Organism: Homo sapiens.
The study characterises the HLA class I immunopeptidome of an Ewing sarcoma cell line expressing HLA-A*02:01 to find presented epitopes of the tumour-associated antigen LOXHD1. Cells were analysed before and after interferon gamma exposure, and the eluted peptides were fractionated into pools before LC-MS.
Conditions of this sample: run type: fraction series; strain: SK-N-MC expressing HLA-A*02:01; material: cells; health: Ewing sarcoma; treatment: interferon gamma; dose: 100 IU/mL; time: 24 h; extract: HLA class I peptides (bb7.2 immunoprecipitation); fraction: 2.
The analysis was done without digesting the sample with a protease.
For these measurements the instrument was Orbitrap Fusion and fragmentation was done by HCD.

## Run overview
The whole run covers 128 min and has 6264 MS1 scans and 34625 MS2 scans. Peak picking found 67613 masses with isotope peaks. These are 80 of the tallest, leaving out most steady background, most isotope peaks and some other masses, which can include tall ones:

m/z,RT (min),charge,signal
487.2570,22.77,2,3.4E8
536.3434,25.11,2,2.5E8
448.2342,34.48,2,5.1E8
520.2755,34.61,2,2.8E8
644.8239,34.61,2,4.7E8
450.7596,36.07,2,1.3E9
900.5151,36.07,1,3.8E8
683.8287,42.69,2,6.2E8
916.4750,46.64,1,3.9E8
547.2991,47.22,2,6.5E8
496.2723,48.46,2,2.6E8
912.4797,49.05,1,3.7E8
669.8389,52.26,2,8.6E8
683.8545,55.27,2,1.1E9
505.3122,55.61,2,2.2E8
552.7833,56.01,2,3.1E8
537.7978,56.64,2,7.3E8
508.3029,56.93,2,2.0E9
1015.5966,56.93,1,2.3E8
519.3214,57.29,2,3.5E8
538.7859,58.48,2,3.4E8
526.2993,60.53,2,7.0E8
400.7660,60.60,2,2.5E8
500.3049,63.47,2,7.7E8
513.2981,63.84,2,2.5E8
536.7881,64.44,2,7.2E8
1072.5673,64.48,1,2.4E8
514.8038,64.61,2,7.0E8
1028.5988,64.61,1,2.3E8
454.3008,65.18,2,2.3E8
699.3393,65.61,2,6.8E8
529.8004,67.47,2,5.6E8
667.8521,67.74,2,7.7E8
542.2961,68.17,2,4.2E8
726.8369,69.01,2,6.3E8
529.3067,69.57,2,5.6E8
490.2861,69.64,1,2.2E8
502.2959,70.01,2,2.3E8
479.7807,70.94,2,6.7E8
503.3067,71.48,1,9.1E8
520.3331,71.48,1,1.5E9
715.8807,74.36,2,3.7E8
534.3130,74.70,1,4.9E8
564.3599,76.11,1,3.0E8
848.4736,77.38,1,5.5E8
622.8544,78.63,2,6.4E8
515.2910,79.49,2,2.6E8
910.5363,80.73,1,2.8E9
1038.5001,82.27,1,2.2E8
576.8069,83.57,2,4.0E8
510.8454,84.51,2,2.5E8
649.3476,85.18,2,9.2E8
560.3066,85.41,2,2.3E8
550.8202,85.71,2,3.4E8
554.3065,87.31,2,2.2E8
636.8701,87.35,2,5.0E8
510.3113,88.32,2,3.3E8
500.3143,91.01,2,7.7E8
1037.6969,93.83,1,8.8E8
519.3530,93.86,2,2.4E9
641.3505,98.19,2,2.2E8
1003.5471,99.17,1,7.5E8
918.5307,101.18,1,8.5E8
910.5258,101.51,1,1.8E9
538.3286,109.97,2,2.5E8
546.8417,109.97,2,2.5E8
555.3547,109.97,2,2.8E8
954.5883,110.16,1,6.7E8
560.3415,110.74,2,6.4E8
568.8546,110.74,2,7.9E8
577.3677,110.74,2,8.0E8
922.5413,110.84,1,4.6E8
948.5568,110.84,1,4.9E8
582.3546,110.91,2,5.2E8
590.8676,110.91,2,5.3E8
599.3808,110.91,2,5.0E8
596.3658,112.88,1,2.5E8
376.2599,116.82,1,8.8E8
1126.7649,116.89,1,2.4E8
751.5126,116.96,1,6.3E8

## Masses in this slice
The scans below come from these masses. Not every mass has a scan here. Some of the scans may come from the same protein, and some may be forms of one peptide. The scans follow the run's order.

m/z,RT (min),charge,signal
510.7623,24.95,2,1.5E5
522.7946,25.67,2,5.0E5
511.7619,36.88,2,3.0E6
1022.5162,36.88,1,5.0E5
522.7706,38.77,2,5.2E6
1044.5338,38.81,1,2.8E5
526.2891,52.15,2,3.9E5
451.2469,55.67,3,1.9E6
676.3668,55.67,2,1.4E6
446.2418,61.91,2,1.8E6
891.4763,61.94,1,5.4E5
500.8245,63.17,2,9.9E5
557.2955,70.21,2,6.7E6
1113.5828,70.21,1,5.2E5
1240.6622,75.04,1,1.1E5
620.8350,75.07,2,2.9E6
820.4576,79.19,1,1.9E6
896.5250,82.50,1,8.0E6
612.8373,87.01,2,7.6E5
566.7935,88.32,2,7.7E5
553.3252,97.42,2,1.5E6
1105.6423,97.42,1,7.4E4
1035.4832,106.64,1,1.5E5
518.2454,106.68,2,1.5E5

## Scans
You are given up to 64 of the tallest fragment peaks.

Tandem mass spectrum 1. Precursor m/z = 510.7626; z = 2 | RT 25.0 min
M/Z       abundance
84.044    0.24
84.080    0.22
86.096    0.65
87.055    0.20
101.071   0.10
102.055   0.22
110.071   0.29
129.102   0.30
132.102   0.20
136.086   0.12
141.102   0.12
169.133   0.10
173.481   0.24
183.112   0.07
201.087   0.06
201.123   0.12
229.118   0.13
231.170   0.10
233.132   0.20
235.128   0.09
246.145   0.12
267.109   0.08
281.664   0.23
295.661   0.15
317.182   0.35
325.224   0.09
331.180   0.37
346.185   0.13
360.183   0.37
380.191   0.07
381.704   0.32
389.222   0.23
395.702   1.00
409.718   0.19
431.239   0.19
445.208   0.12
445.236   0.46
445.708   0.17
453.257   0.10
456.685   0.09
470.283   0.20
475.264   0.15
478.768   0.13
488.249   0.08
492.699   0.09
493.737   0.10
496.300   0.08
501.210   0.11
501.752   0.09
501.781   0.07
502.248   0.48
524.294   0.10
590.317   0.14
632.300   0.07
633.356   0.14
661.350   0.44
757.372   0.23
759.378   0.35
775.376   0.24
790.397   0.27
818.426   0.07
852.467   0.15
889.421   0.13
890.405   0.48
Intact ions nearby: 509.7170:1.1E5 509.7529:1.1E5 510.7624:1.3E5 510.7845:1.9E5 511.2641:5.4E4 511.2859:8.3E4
Peak annotations: imm. Q-NH3 84.044, imm. K-NH3 84.080, imm. L/I 86.096, imm. N 87.055, imm. Q 101.071, y1 132.102, y2-NH3 229.118, y2 246.145, b3-CH4SO 325.224, b3 389.222, y4 488.249, prec-H2O(2+) 501.752, prec-NH3(2+) 502.248, y6 632.300, b7-H2O 757.372, b7 775.376, b8 889.421
Sequence: KIM(ox)GSQNNL - confident
Source protein: V-type proton ATPase subunit G 3 (ATP6V1G3, Q96LB4)
Probable co-eluting peptide: APQRAHEVL (2+, m/z 510.78): y2 231.170, b4 453.257, b5 524.294, b6 661.350, b7 790.397, y7 852.467

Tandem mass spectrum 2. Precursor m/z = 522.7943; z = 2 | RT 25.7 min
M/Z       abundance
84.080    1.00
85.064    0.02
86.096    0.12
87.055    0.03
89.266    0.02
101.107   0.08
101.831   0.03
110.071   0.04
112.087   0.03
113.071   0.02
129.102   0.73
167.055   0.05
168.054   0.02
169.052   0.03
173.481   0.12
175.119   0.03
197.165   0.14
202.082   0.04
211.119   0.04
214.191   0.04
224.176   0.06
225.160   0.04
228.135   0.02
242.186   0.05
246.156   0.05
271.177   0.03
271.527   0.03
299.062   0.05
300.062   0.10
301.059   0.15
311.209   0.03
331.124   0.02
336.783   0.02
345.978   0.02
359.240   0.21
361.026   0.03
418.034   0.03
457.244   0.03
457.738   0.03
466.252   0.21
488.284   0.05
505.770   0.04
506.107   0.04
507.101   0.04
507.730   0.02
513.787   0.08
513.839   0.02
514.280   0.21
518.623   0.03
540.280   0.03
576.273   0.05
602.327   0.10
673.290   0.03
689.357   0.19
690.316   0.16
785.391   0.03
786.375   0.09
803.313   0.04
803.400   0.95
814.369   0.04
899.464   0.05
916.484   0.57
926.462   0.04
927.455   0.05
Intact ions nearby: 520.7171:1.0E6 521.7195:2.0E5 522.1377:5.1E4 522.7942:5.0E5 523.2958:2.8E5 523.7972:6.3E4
Peak annotations: imm. K-NH3 84.080, imm. L/I 86.096, imm. N 87.055, a1 101.107, imm. R-NH3 112.087, int. NS 202.082, a2 214.191, b2-H2O 224.176, b2-NH3 225.160, int. LN 228.135, b2 242.186, y2-NH3 271.177, int. SNE 331.124, y3 359.240, b8(2+) 457.244, y4 488.284, prec-H2O(2+) 513.787, prec-NH3(2+) 514.280, b5-NH3 540.280, y5 602.327, y6 689.357, y7-H2O 785.391, y7-NH3 786.375, y7 803.400, y8-NH3 899.464, y8 916.484
Sequence: KLNSNEARL - confident
Source protein: DNA-dependent protein kinase catalytic subunit (PRKDC, P78527)

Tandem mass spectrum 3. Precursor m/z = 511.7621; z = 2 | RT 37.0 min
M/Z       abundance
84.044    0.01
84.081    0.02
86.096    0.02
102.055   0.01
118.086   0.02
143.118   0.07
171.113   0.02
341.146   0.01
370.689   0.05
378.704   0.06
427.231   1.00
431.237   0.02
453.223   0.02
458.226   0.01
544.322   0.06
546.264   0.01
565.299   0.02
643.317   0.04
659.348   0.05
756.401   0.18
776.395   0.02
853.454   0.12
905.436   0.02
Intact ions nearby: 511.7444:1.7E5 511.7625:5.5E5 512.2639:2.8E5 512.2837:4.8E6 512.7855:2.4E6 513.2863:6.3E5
Peak annotations: imm. E-H2O 84.044, imm. K-NH3 84.081, imm. E 102.055, y1 118.086, b8(2+) 453.223, y4 458.226, b5 565.299, b7 776.395, b8 905.436
Sequence: KTFSTPNEV - probable
Source protein: Zinc finger and BTB domain-containing protein 2 (ZBTB2, Q8N680)

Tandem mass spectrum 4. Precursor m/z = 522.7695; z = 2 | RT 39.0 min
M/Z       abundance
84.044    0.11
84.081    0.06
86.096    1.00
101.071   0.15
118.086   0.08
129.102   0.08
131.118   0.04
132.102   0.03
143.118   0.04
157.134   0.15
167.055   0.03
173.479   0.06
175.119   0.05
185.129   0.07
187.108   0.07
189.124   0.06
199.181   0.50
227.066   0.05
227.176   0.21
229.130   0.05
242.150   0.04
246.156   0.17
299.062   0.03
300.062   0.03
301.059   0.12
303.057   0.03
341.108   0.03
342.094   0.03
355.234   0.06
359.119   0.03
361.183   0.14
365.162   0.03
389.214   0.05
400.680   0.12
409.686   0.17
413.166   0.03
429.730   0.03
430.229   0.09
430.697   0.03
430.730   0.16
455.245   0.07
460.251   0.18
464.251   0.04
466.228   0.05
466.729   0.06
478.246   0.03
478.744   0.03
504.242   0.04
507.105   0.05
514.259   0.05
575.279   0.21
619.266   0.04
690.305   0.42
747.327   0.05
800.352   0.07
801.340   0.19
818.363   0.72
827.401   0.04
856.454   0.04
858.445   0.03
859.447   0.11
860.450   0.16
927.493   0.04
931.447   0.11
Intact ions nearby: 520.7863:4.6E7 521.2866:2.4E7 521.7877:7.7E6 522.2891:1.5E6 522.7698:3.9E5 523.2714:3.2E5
Peak annotations: imm. Q-NH3 84.044, imm. L/I 86.096, imm. Q 101.071, a2 199.181, b2 227.176, y2-NH3 229.130, int. LQ 242.150, y2 246.156, b3 355.234, int. QDD 359.119, y3 361.183, y7-H2O(2+) 400.680, y7(2+) 409.686, y4 460.251, y8(2+) 466.228, y8(2+)+i 466.729, b8(2+) 478.246, b8(2+)+i 478.744, prec-NH3(2+) 514.259, y5 575.279, y6 690.305, y7-H2O 800.352, y7-NH3 801.340, y7 818.363, y8 931.447
Sequence: LLQDDVDRA - confident
Source protein: DNA-dependent protein kinase catalytic subunit (PRKDC, P78527)

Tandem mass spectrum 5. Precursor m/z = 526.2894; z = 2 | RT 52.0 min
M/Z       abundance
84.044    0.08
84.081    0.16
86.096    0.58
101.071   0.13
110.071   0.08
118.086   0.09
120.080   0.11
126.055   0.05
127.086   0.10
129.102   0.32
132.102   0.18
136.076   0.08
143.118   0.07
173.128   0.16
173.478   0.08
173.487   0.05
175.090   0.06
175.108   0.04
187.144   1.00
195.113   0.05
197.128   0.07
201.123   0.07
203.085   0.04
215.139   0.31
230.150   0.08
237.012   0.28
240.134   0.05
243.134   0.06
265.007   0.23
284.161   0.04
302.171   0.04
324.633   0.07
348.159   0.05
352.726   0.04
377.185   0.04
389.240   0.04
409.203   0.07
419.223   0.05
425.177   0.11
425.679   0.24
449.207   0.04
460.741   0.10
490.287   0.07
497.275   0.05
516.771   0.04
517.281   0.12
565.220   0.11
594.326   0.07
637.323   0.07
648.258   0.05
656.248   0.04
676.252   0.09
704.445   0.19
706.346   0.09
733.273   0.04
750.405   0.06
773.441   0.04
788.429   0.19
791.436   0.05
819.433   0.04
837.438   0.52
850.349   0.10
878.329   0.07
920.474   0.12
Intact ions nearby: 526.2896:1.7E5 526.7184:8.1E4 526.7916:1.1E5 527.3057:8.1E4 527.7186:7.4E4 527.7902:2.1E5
Peak annotations: imm. E-H2O 84.044, imm. K-NH3 84.081, imm. L/I 86.096, y1 132.102, int. LS-CO 173.128, a2 187.144, b2-H2O 197.128, int. LS 201.123, b2 215.139, int. TK 230.150, y2-H2O 243.134, b3-H2O 284.161, b3 302.171, int. SLM(ox) 348.159, int. M(ox)TK 377.185, y3 389.240, y7(2+) 419.223, int. SLM(ox)T 449.207, b8(2+) 460.741, y4 490.287, prec-H2O(2+) 517.281, y5 637.323, y6 750.405, y7-CH4SO 773.441, b7 791.436, y7-H2O 819.433, y7 837.438, b8 920.474
Sequence: TLSLM(ox)TKEI - confident
Source protein: DNA-dependent protein kinase catalytic subunit (PRKDC, P78527)

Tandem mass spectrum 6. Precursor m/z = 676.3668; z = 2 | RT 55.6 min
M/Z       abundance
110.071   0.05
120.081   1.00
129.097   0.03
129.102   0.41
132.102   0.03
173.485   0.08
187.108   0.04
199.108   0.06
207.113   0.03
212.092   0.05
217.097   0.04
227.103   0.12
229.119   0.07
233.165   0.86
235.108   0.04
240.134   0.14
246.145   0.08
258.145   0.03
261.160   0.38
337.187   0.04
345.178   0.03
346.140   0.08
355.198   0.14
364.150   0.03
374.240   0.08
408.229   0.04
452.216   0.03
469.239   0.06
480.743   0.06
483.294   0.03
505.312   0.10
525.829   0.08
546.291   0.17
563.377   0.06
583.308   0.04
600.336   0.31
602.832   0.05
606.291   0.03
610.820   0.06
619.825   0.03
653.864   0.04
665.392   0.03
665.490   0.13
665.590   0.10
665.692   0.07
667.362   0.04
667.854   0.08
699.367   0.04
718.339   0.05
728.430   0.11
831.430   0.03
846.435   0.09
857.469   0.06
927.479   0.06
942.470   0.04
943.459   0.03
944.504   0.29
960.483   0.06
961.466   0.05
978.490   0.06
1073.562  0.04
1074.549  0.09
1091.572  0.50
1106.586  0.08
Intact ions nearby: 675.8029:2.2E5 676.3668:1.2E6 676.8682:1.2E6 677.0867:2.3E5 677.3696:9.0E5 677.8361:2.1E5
Peak annotations: imm. F 120.081, y1 132.102, int. PE-CO 199.108, int. FS-CO 207.113, int. FS-H2O 217.097, int. PE 227.103, y2-NH3 229.119, a2 233.165, int. FS 235.108, int. EK-H2O 240.134, y2 246.145, int. EK 258.145, b2 261.160, int. EKP-H2O 337.187, int. SEK 345.178, int. FSE-H2O 346.140, int. EKP 355.198, int. FSE 364.150, y3 374.240, b3 408.229, int. PEKN 469.239, b8-H2O(2+) 480.743, int. KPEK 483.294, y9(2+) 546.291, y5-NH3 583.308, y5 600.336, y10(2+) 602.832, b5-H2O 606.291, b10(2+) 610.820, prec-H2O(2+) 667.362, prec-NH3(2+) 667.854, y6 728.430, y7 857.469, y8-NH3 927.479, y8 944.504, b8-H2O 960.483, b8-NH3 961.466, b8 978.490, y9-H2O 1073.562, y9-NH3 1074.549, y9 1091.572, b9 1106.586
Sequence: FLFSEKPEKNL - confident
Source protein: DNA-dependent protein kinase catalytic subunit (PRKDC, P78527)

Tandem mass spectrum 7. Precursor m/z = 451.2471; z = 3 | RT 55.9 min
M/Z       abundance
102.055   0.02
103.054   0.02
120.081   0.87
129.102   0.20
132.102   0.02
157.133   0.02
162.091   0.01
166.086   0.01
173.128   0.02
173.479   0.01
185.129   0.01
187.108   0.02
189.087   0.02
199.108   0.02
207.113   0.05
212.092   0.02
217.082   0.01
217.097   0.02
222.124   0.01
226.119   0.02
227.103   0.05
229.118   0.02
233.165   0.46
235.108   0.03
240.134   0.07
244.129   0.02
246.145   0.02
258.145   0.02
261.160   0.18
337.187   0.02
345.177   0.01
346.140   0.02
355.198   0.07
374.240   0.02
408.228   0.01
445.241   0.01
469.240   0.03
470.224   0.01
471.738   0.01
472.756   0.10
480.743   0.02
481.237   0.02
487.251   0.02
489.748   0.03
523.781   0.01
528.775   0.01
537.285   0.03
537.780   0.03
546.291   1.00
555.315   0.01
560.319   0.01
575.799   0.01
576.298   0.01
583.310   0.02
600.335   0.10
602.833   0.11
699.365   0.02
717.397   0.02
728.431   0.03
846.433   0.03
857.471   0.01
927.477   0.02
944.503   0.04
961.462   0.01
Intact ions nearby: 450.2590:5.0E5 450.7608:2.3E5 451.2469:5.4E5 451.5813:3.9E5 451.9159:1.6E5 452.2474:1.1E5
The same neutral mass as scan 6, in a different charge state and at about the same time. The peaks in common include scan 6's y2, y3, y5, y6, y7, y8, y9(2+) and y10(2+).
Peak annotations: imm. E 102.055, imm. F 120.081, y1 132.102, int. SE-CO 189.087, int. PE-CO 199.108, int. FS-CO 207.113, int. SE 217.082, int. FS-H2O 217.097, int. PE 227.103, y2-NH3 229.118, a2 233.165, int. FS 235.108, int. EK-H2O 240.134, y2 246.145, int. EK 258.145, b2 261.160, int. EKP-H2O 337.187, int. SEK 345.177, int. EKP 355.198, y3 374.240, b3 408.228, prec-H2O(3+) 445.241, int. PEKN 469.240, y8(2+) 472.756, b8-H2O(2+) 480.743, b8-NH3(2+) 481.237, b8(2+) 489.748, y9-H2O(2+) 537.285, y9-NH3(2+) 537.780, y9(2+) 546.291, y5-NH3 583.310, y5 600.335, y10(2+) 602.833, y6 728.431, y7 857.471, y8-NH3 927.477, y8 944.503, b8-NH3 961.462
Sequence: FLFSEKPEKNL - confident
Source protein: DNA-dependent protein kinase catalytic subunit (PRKDC, P78527)

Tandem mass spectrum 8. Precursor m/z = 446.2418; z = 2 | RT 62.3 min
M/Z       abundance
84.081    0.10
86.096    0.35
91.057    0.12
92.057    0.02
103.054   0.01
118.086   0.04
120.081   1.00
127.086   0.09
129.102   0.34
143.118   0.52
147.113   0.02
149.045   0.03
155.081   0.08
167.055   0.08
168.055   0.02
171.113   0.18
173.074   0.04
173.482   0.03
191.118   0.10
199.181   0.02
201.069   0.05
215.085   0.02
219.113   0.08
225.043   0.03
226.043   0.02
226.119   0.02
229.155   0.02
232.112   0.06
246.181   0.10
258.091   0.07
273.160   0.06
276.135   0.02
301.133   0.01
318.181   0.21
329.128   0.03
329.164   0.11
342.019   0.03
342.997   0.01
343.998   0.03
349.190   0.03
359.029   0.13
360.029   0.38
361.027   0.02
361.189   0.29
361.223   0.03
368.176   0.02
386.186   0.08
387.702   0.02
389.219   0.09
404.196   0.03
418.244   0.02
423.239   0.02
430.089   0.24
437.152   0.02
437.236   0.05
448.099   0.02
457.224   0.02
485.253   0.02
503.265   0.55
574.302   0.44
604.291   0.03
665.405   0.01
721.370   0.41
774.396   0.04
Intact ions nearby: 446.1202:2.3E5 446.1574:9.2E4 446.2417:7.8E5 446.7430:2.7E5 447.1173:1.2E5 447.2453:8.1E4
Peak annotations: imm. K-NH3 84.081, imm. L/I 86.096, y1 118.086, imm. F 120.081, int. GP-CO 127.086, a2 143.118, int. GP 155.081, b2 171.113, int. PC-CO 173.074, int. FA-CO 191.118, int. PC 201.069, int. FA 219.113, int. AGP 226.119, y2-NH3 229.155, int. CK 232.112, y2 246.181, int. GPC 258.091, int. FAG 276.135, b3 318.181, int. AGPC 329.128, int. PCK 329.164, y3 349.190, y7(2+) 361.189, a4 361.223, int. GPCK 386.186, b8(2+) 387.702, b4 389.219, prec-H2O(2+) 437.236, y5 503.265, y6 574.302, y7 721.370, b8 774.396
Sequence: GLFAGPCKV - confident
Source protein: DNA-dependent protein kinase catalytic subunit (PRKDC, P78527)

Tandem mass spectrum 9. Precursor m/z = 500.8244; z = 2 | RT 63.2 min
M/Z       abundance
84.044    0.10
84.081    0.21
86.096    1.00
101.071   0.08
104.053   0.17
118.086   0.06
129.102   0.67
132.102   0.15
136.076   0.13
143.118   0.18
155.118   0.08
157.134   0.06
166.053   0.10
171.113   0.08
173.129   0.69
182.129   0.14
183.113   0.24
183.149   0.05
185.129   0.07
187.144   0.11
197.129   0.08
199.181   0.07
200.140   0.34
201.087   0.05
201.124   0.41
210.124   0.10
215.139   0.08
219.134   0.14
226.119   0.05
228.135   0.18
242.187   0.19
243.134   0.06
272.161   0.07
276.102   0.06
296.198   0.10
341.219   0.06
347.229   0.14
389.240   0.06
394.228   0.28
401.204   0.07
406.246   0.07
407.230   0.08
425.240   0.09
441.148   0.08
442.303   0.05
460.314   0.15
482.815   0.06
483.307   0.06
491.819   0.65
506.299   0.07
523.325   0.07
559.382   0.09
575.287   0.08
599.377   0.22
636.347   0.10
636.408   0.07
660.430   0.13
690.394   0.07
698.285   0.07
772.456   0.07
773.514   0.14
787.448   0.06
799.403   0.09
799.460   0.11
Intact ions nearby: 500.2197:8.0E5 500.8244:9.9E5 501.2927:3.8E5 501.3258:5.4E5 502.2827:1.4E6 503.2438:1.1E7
Peak annotations: imm. Q-NH3 84.044, imm. K-NH3 84.081, imm. L/I 86.096, a1 101.071, y1 118.086, int. LT-CO 187.144, int. LT-H2O 197.129, a2 200.140, y2-H2O 201.124, b2-H2O 210.124, int. LT 215.139, y2 219.134, b2 228.135, int. LK 242.187, b3 341.219, y3 347.229, b4-NH3 425.240, y4-H2O 442.303, y4 460.314, prec-H2O(2+) 491.819, b5-H2O 523.325, y5 559.382, b6-H2O 636.408, y6 660.430, y7 773.514
Sequence: QVLTVLKTV - confident
Source protein: DNA-dependent protein kinase catalytic subunit (PRKDC, P78527)
Probable co-eluting peptide: SLAEPLKEL (2+, m/z 500.29): y1 132.102, b3 272.161, y3 389.240, b4 401.204, y5 599.377, y7 799.460

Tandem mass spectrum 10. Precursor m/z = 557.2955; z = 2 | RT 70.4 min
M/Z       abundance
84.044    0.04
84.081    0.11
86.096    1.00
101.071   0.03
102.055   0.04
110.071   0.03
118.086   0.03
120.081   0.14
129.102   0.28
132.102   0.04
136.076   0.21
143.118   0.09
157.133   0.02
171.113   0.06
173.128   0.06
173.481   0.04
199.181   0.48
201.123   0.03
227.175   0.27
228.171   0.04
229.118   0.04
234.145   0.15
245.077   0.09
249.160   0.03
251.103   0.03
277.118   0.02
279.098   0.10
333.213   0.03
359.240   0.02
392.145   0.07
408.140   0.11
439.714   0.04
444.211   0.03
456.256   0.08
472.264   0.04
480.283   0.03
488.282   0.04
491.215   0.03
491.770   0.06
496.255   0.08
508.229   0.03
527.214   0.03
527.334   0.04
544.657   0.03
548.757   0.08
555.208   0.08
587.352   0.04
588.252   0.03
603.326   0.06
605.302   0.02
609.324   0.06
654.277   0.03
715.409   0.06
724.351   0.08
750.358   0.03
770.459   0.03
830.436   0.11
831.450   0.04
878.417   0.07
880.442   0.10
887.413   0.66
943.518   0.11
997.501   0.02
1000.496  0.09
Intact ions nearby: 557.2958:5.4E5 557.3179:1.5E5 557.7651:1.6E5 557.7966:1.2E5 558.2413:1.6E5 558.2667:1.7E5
Peak annotations: imm. E-H2O 84.044, imm. K-NH3 84.081, imm. L/I 86.096, imm. E 102.055, imm. F 120.081, imm. Y 136.076, a2 199.181, b2 227.175, int. VK 228.171, y2 234.145, int. DE 245.077, int. YD-CO 251.103, int. EF 277.118, int. YD 279.098, y3 333.213, int. DEF 392.145, int. YDE 408.140, y7(2+) 444.211, y4 480.283, int. DEFV 491.215, int. YDEF 555.208, y5 609.324, y6 724.351, b7 880.442, y7 887.413, y8 1000.496
Sequence: LLYDEFVKS - confident
Source protein: DNA-dependent protein kinase catalytic subunit (PRKDC, P78527)

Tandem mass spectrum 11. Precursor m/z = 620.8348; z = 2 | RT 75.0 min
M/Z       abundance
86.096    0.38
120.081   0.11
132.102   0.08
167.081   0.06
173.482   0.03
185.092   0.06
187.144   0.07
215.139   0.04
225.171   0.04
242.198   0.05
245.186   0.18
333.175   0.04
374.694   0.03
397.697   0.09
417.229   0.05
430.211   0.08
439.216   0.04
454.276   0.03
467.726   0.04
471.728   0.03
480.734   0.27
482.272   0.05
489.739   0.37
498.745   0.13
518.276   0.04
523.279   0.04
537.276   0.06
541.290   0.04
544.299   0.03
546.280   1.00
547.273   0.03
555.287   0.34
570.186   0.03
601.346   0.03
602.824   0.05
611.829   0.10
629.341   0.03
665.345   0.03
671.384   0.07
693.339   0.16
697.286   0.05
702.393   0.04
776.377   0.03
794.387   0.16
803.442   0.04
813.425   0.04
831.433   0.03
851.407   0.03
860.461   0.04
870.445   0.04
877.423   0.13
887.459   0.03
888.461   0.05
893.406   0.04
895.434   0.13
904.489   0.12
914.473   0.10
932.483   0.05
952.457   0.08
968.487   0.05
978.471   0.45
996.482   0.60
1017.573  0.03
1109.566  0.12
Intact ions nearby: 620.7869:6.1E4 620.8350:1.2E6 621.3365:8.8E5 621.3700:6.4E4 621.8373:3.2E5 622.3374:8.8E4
Peak annotations: imm. L/I 86.096, imm. F 120.081, y1 132.102, int. TL-CO 187.144, int. TL 215.139, a2 242.198, y2 245.186, b6(2+) 397.697, b3 417.229, b7-H2O(2+) 439.216, b4-CH4SO 482.272, b8-H2O(2+) 489.739, b8(2+) 498.745, b9(2+) 555.287, prec-H2O(2+) 611.829, b5-CH4SO 629.341, a5 665.345, b5 693.339, b6-H2O 776.377, b6 794.387, b7-CH4SO 831.433, b7-H2O 877.423, b7 895.434, b8-CH4SO 932.483, a8 968.487, b8-H2O 978.471, b8 996.482, b9 1109.566
Sequence: RIM(ox)EFTTTLL - confident
Source protein: DNA-dependent protein kinase catalytic subunit (PRKDC, P78527)

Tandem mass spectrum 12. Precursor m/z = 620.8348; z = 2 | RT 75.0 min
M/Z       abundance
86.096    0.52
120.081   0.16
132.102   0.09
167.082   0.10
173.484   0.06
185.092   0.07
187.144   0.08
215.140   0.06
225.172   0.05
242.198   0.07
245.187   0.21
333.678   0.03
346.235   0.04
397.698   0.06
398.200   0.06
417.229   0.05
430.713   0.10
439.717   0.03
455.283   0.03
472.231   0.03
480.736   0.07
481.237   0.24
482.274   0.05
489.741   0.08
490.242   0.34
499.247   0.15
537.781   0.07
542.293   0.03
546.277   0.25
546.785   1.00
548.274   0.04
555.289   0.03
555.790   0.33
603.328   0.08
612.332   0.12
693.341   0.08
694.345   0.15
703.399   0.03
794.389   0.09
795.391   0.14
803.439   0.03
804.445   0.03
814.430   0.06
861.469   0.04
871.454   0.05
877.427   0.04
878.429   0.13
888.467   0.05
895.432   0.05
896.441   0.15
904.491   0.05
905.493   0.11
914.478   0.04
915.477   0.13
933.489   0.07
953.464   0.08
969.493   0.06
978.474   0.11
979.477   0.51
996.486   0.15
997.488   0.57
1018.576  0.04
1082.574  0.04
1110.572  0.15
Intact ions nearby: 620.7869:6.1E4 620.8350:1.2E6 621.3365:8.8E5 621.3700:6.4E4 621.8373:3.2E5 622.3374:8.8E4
The same precursor as scan 11 and at about the same time. Shared peaks include that scan's b5, b6, b6(2+), b7, b8, b9(2+), y1 and y2.
Peak annotations: imm. L/I 86.096, imm. F 120.081, y1 132.102, a2 242.198, y2 245.187, y3 346.235, b6(2+) 397.698, b6(2+)+i 398.200, b3 417.229, b4-CH4SO 482.274, b8-H2O(2+) 489.741, b4 546.277, b9(2+) 555.289, b5 693.341, b6 794.389, b7-H2O 877.427, b7 895.432, y8-H2O 953.464, b8-H2O 978.474, b8 996.486
Sequence: RIM(ox)EFTTTLL - confident
Source protein: DNA-dependent protein kinase catalytic subunit (PRKDC, P78527)

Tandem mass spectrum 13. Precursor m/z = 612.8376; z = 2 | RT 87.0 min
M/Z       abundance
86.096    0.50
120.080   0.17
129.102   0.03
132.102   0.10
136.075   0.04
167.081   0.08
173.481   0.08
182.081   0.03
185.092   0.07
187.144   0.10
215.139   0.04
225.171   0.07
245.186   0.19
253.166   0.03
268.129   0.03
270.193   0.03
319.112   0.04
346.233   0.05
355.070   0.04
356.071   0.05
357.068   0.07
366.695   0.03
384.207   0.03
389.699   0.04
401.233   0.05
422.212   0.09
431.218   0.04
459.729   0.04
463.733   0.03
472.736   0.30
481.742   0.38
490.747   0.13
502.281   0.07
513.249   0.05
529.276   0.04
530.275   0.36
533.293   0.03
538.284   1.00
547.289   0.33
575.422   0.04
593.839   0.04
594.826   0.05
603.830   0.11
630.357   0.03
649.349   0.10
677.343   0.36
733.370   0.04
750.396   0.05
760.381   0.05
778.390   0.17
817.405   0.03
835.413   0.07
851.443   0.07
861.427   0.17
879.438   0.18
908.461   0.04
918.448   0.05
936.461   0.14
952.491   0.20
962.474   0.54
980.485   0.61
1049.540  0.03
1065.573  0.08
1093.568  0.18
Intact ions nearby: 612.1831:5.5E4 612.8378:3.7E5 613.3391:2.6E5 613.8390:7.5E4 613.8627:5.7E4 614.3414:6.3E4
Against scan 11, this peptide measures about 15.99 Da lighter. Shared peaks include scan 11's y1 and y2. Shifted by that mass, divided by the ion's charge: that scan's b3 to 401.233, b5 to 677.343, b6 to 778.390, b6(2+) to 389.699, b7 to 879.438.
Peak annotations: imm. L/I 86.096, imm. F 120.080, y1 132.102, int. TL-CO 187.144, int. TL 215.139, y2 245.186, b2-NH3 253.166, b2 270.193, y3 346.233, b3-NH3 384.207, b6(2+) 389.699, b3 401.233, b7-H2O(2+) 431.218, b8-H2O(2+) 481.742, b8(2+) 490.747, a4 502.281, b4-NH3 513.249, b4 530.275, b9-H2O(2+) 538.284, b9(2+) 547.289, prec-H2O(2+) 603.830, a5 649.349, b5 677.343, a6 750.396, b6-H2O 760.381, b6 778.390, a7 851.443, b7-H2O 861.427, b7 879.438, a8 952.491, b8-H2O 962.474, b8 980.485, a9 1065.573, b9 1093.568
Sequence: RIMEFTTTLL - confident
Source protein: DNA-dependent protein kinase catalytic subunit (PRKDC, P78527)

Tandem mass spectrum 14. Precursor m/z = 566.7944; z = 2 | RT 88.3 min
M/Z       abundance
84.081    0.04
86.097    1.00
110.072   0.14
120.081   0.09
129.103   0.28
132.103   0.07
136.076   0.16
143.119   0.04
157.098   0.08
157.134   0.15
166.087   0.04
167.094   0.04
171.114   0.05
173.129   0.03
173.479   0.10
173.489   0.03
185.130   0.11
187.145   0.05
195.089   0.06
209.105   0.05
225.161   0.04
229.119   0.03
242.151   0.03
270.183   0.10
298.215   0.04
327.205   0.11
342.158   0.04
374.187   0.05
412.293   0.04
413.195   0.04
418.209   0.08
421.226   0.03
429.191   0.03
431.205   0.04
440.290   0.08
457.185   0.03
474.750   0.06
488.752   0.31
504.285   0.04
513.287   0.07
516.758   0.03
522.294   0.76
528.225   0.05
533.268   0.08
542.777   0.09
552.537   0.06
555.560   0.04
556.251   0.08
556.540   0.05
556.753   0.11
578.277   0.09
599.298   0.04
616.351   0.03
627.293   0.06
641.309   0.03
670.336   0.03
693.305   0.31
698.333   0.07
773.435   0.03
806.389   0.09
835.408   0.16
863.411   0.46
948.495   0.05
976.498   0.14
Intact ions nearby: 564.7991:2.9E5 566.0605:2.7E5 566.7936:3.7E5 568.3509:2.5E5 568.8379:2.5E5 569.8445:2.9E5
Peak annotations: imm. L/I 86.097, imm. H 110.072, imm. F 120.081, a2 129.103, int. IG-CO 143.119, b2 157.098, y1 166.087, int. GH-CO 167.094, int. IG 171.114, int. GH 195.089, int. HA 209.105, int. ID 229.119, b3 270.183, b4 327.205, int. FGH 342.158, y3 374.187, a5 412.293, y4-H2O 413.195, y4 431.205, b5 440.290, int. DFGH 457.185, y9(2+) 488.752, y5 578.277, y6 693.305, y7 806.389, y8 863.411, y9 976.498
Sequence: GVIGIDFGHAF - confident
Source protein: DNA-dependent protein kinase catalytic subunit (PRKDC, P78527)

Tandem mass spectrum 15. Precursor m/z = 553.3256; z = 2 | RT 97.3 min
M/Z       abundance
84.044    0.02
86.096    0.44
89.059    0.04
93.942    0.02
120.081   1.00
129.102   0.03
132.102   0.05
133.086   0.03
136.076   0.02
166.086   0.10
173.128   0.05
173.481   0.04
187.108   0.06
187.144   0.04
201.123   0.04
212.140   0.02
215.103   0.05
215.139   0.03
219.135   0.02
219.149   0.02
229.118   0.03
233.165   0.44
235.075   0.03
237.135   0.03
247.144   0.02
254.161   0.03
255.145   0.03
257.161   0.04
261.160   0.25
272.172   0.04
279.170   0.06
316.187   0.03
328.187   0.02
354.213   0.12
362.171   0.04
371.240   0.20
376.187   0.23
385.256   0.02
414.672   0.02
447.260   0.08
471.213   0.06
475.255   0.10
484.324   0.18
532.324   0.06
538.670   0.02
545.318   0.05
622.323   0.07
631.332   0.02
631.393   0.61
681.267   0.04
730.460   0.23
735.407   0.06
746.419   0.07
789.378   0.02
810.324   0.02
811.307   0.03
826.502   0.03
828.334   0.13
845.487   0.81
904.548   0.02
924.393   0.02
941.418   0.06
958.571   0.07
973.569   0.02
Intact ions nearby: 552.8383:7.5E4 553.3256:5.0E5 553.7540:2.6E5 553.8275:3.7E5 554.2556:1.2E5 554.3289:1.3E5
Peak annotations: imm. L/I 86.096, imm. F 120.081, int. DV-CO 187.108, int. LD-CO 201.123, int. DV 215.103, int. VF-CO 219.149, int. LD 229.118, a2 233.165, int. VF 247.144, int. PR 254.161, y2-NH3 257.161, b2 261.160, int. LDV 328.187, y3-NH3 354.213, int. DVF 362.171, y3 371.240, b3 376.187, a4 447.260, b4 475.255, y4 484.324, b5 622.323, y5 631.393, y6 730.460, b6 735.407, y7 845.487, y8 958.571
Sequence: FLDVFLPRV - confident
Source protein: DNA-dependent protein kinase catalytic subunit (PRKDC, P78527)

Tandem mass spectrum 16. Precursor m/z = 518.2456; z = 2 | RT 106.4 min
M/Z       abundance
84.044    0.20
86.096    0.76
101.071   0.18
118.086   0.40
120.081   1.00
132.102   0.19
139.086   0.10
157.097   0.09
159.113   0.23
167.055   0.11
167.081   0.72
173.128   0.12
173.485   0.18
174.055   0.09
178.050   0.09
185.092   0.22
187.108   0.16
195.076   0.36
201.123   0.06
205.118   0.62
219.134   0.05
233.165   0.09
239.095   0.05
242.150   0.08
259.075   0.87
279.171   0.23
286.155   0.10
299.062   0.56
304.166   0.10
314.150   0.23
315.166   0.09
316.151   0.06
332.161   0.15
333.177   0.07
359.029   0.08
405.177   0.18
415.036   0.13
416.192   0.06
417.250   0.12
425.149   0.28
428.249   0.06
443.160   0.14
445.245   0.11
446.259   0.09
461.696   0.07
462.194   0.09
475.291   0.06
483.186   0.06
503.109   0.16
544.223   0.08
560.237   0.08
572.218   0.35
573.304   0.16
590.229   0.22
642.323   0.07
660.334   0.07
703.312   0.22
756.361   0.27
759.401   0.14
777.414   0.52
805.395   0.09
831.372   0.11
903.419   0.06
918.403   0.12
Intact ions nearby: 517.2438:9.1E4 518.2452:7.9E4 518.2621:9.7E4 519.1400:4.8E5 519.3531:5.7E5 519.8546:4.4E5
Peak annotations: a1 84.044, imm. L/I 86.096, imm. Q 101.071, y1 118.086, imm. F 120.081, int. PS-CO 157.097, int. PS-H2O 167.081, int. PS 185.092, y2-H2O 187.108, b2-CH4SO 195.076, y2 205.118, int. LQ 242.150, b2 259.075, int. PSF-H2O 314.150, y3-H2O 315.166, y3-NH3 316.151, int. PSF 332.161, y3 333.177, b4-H2O 425.149, y4-H2O 428.249, b4 443.160, int. PSFL 445.245, y4 446.259, b5-H2O 572.218, int. PSFLQ 573.304, b5 590.229, int. PSFLQS 660.334, b6 703.312, y7-H2O 759.401, y7 777.414, b7 831.372, b8 918.403
Sequence: (pyro)-QM(ox)PSFLQSV - confident
Source protein: DNA-dependent protein kinase catalytic subunit (PRKDC, P78527)

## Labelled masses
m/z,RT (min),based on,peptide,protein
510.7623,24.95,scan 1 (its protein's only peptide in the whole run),KIM(ox)GSQNNL,ATP6V1G3 (rests on one peptide)
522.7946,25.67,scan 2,KLNSNEARL,PRKDC
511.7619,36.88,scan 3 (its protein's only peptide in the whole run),KTFSTPNEV,ZBTB2 (rests on one peptide)
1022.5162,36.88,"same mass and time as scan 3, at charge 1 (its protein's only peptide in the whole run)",KTFSTPNEV,ZBTB2 (rests on one peptide)
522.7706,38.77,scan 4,LLQDDVDRA,PRKDC
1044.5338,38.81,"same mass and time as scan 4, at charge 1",LLQDDVDRA,PRKDC
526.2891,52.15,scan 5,TLSLM(ox)TKEI,PRKDC
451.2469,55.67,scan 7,FLFSEKPEKNL,PRKDC
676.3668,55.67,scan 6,FLFSEKPEKNL,PRKDC
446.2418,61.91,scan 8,GLFAGPCKV,PRKDC
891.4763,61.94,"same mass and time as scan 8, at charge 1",GLFAGPCKV,PRKDC
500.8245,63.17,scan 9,QVLTVLKTV,PRKDC
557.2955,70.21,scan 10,LLYDEFVKS,PRKDC
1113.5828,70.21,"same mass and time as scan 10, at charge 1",LLYDEFVKS,PRKDC
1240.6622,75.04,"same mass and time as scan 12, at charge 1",RIM(ox)EFTTTLL,PRKDC
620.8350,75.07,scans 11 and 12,RIM(ox)EFTTTLL,PRKDC
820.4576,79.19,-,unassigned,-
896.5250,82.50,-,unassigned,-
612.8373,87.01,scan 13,RIMEFTTTLL,PRKDC
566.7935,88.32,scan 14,GVIGIDFGHAF,PRKDC
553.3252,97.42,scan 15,FLDVFLPRV,PRKDC
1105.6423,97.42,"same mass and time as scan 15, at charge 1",FLDVFLPRV,PRKDC
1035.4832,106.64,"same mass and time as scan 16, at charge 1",(pyro)-QM(ox)PSFLQSV,PRKDC
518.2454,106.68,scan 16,(pyro)-QM(ox)PSFLQSV,PRKDC

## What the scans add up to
- Scans 2, 4, 5, 6, 7, 8, 9, 10, 11, 12, 13, 14, 15 and 16: 11 peptides of DNA-dependent protein kinase catalytic subunit (PRKDC, P78527). These scans cover residues 367-375, 409-417, 563-571, 906-914, 1340-1349, 1965-1975, 3091-3099, 3296-3304, 3455-3463, 3479-3487 and 3936-3946 of its 4128 residues.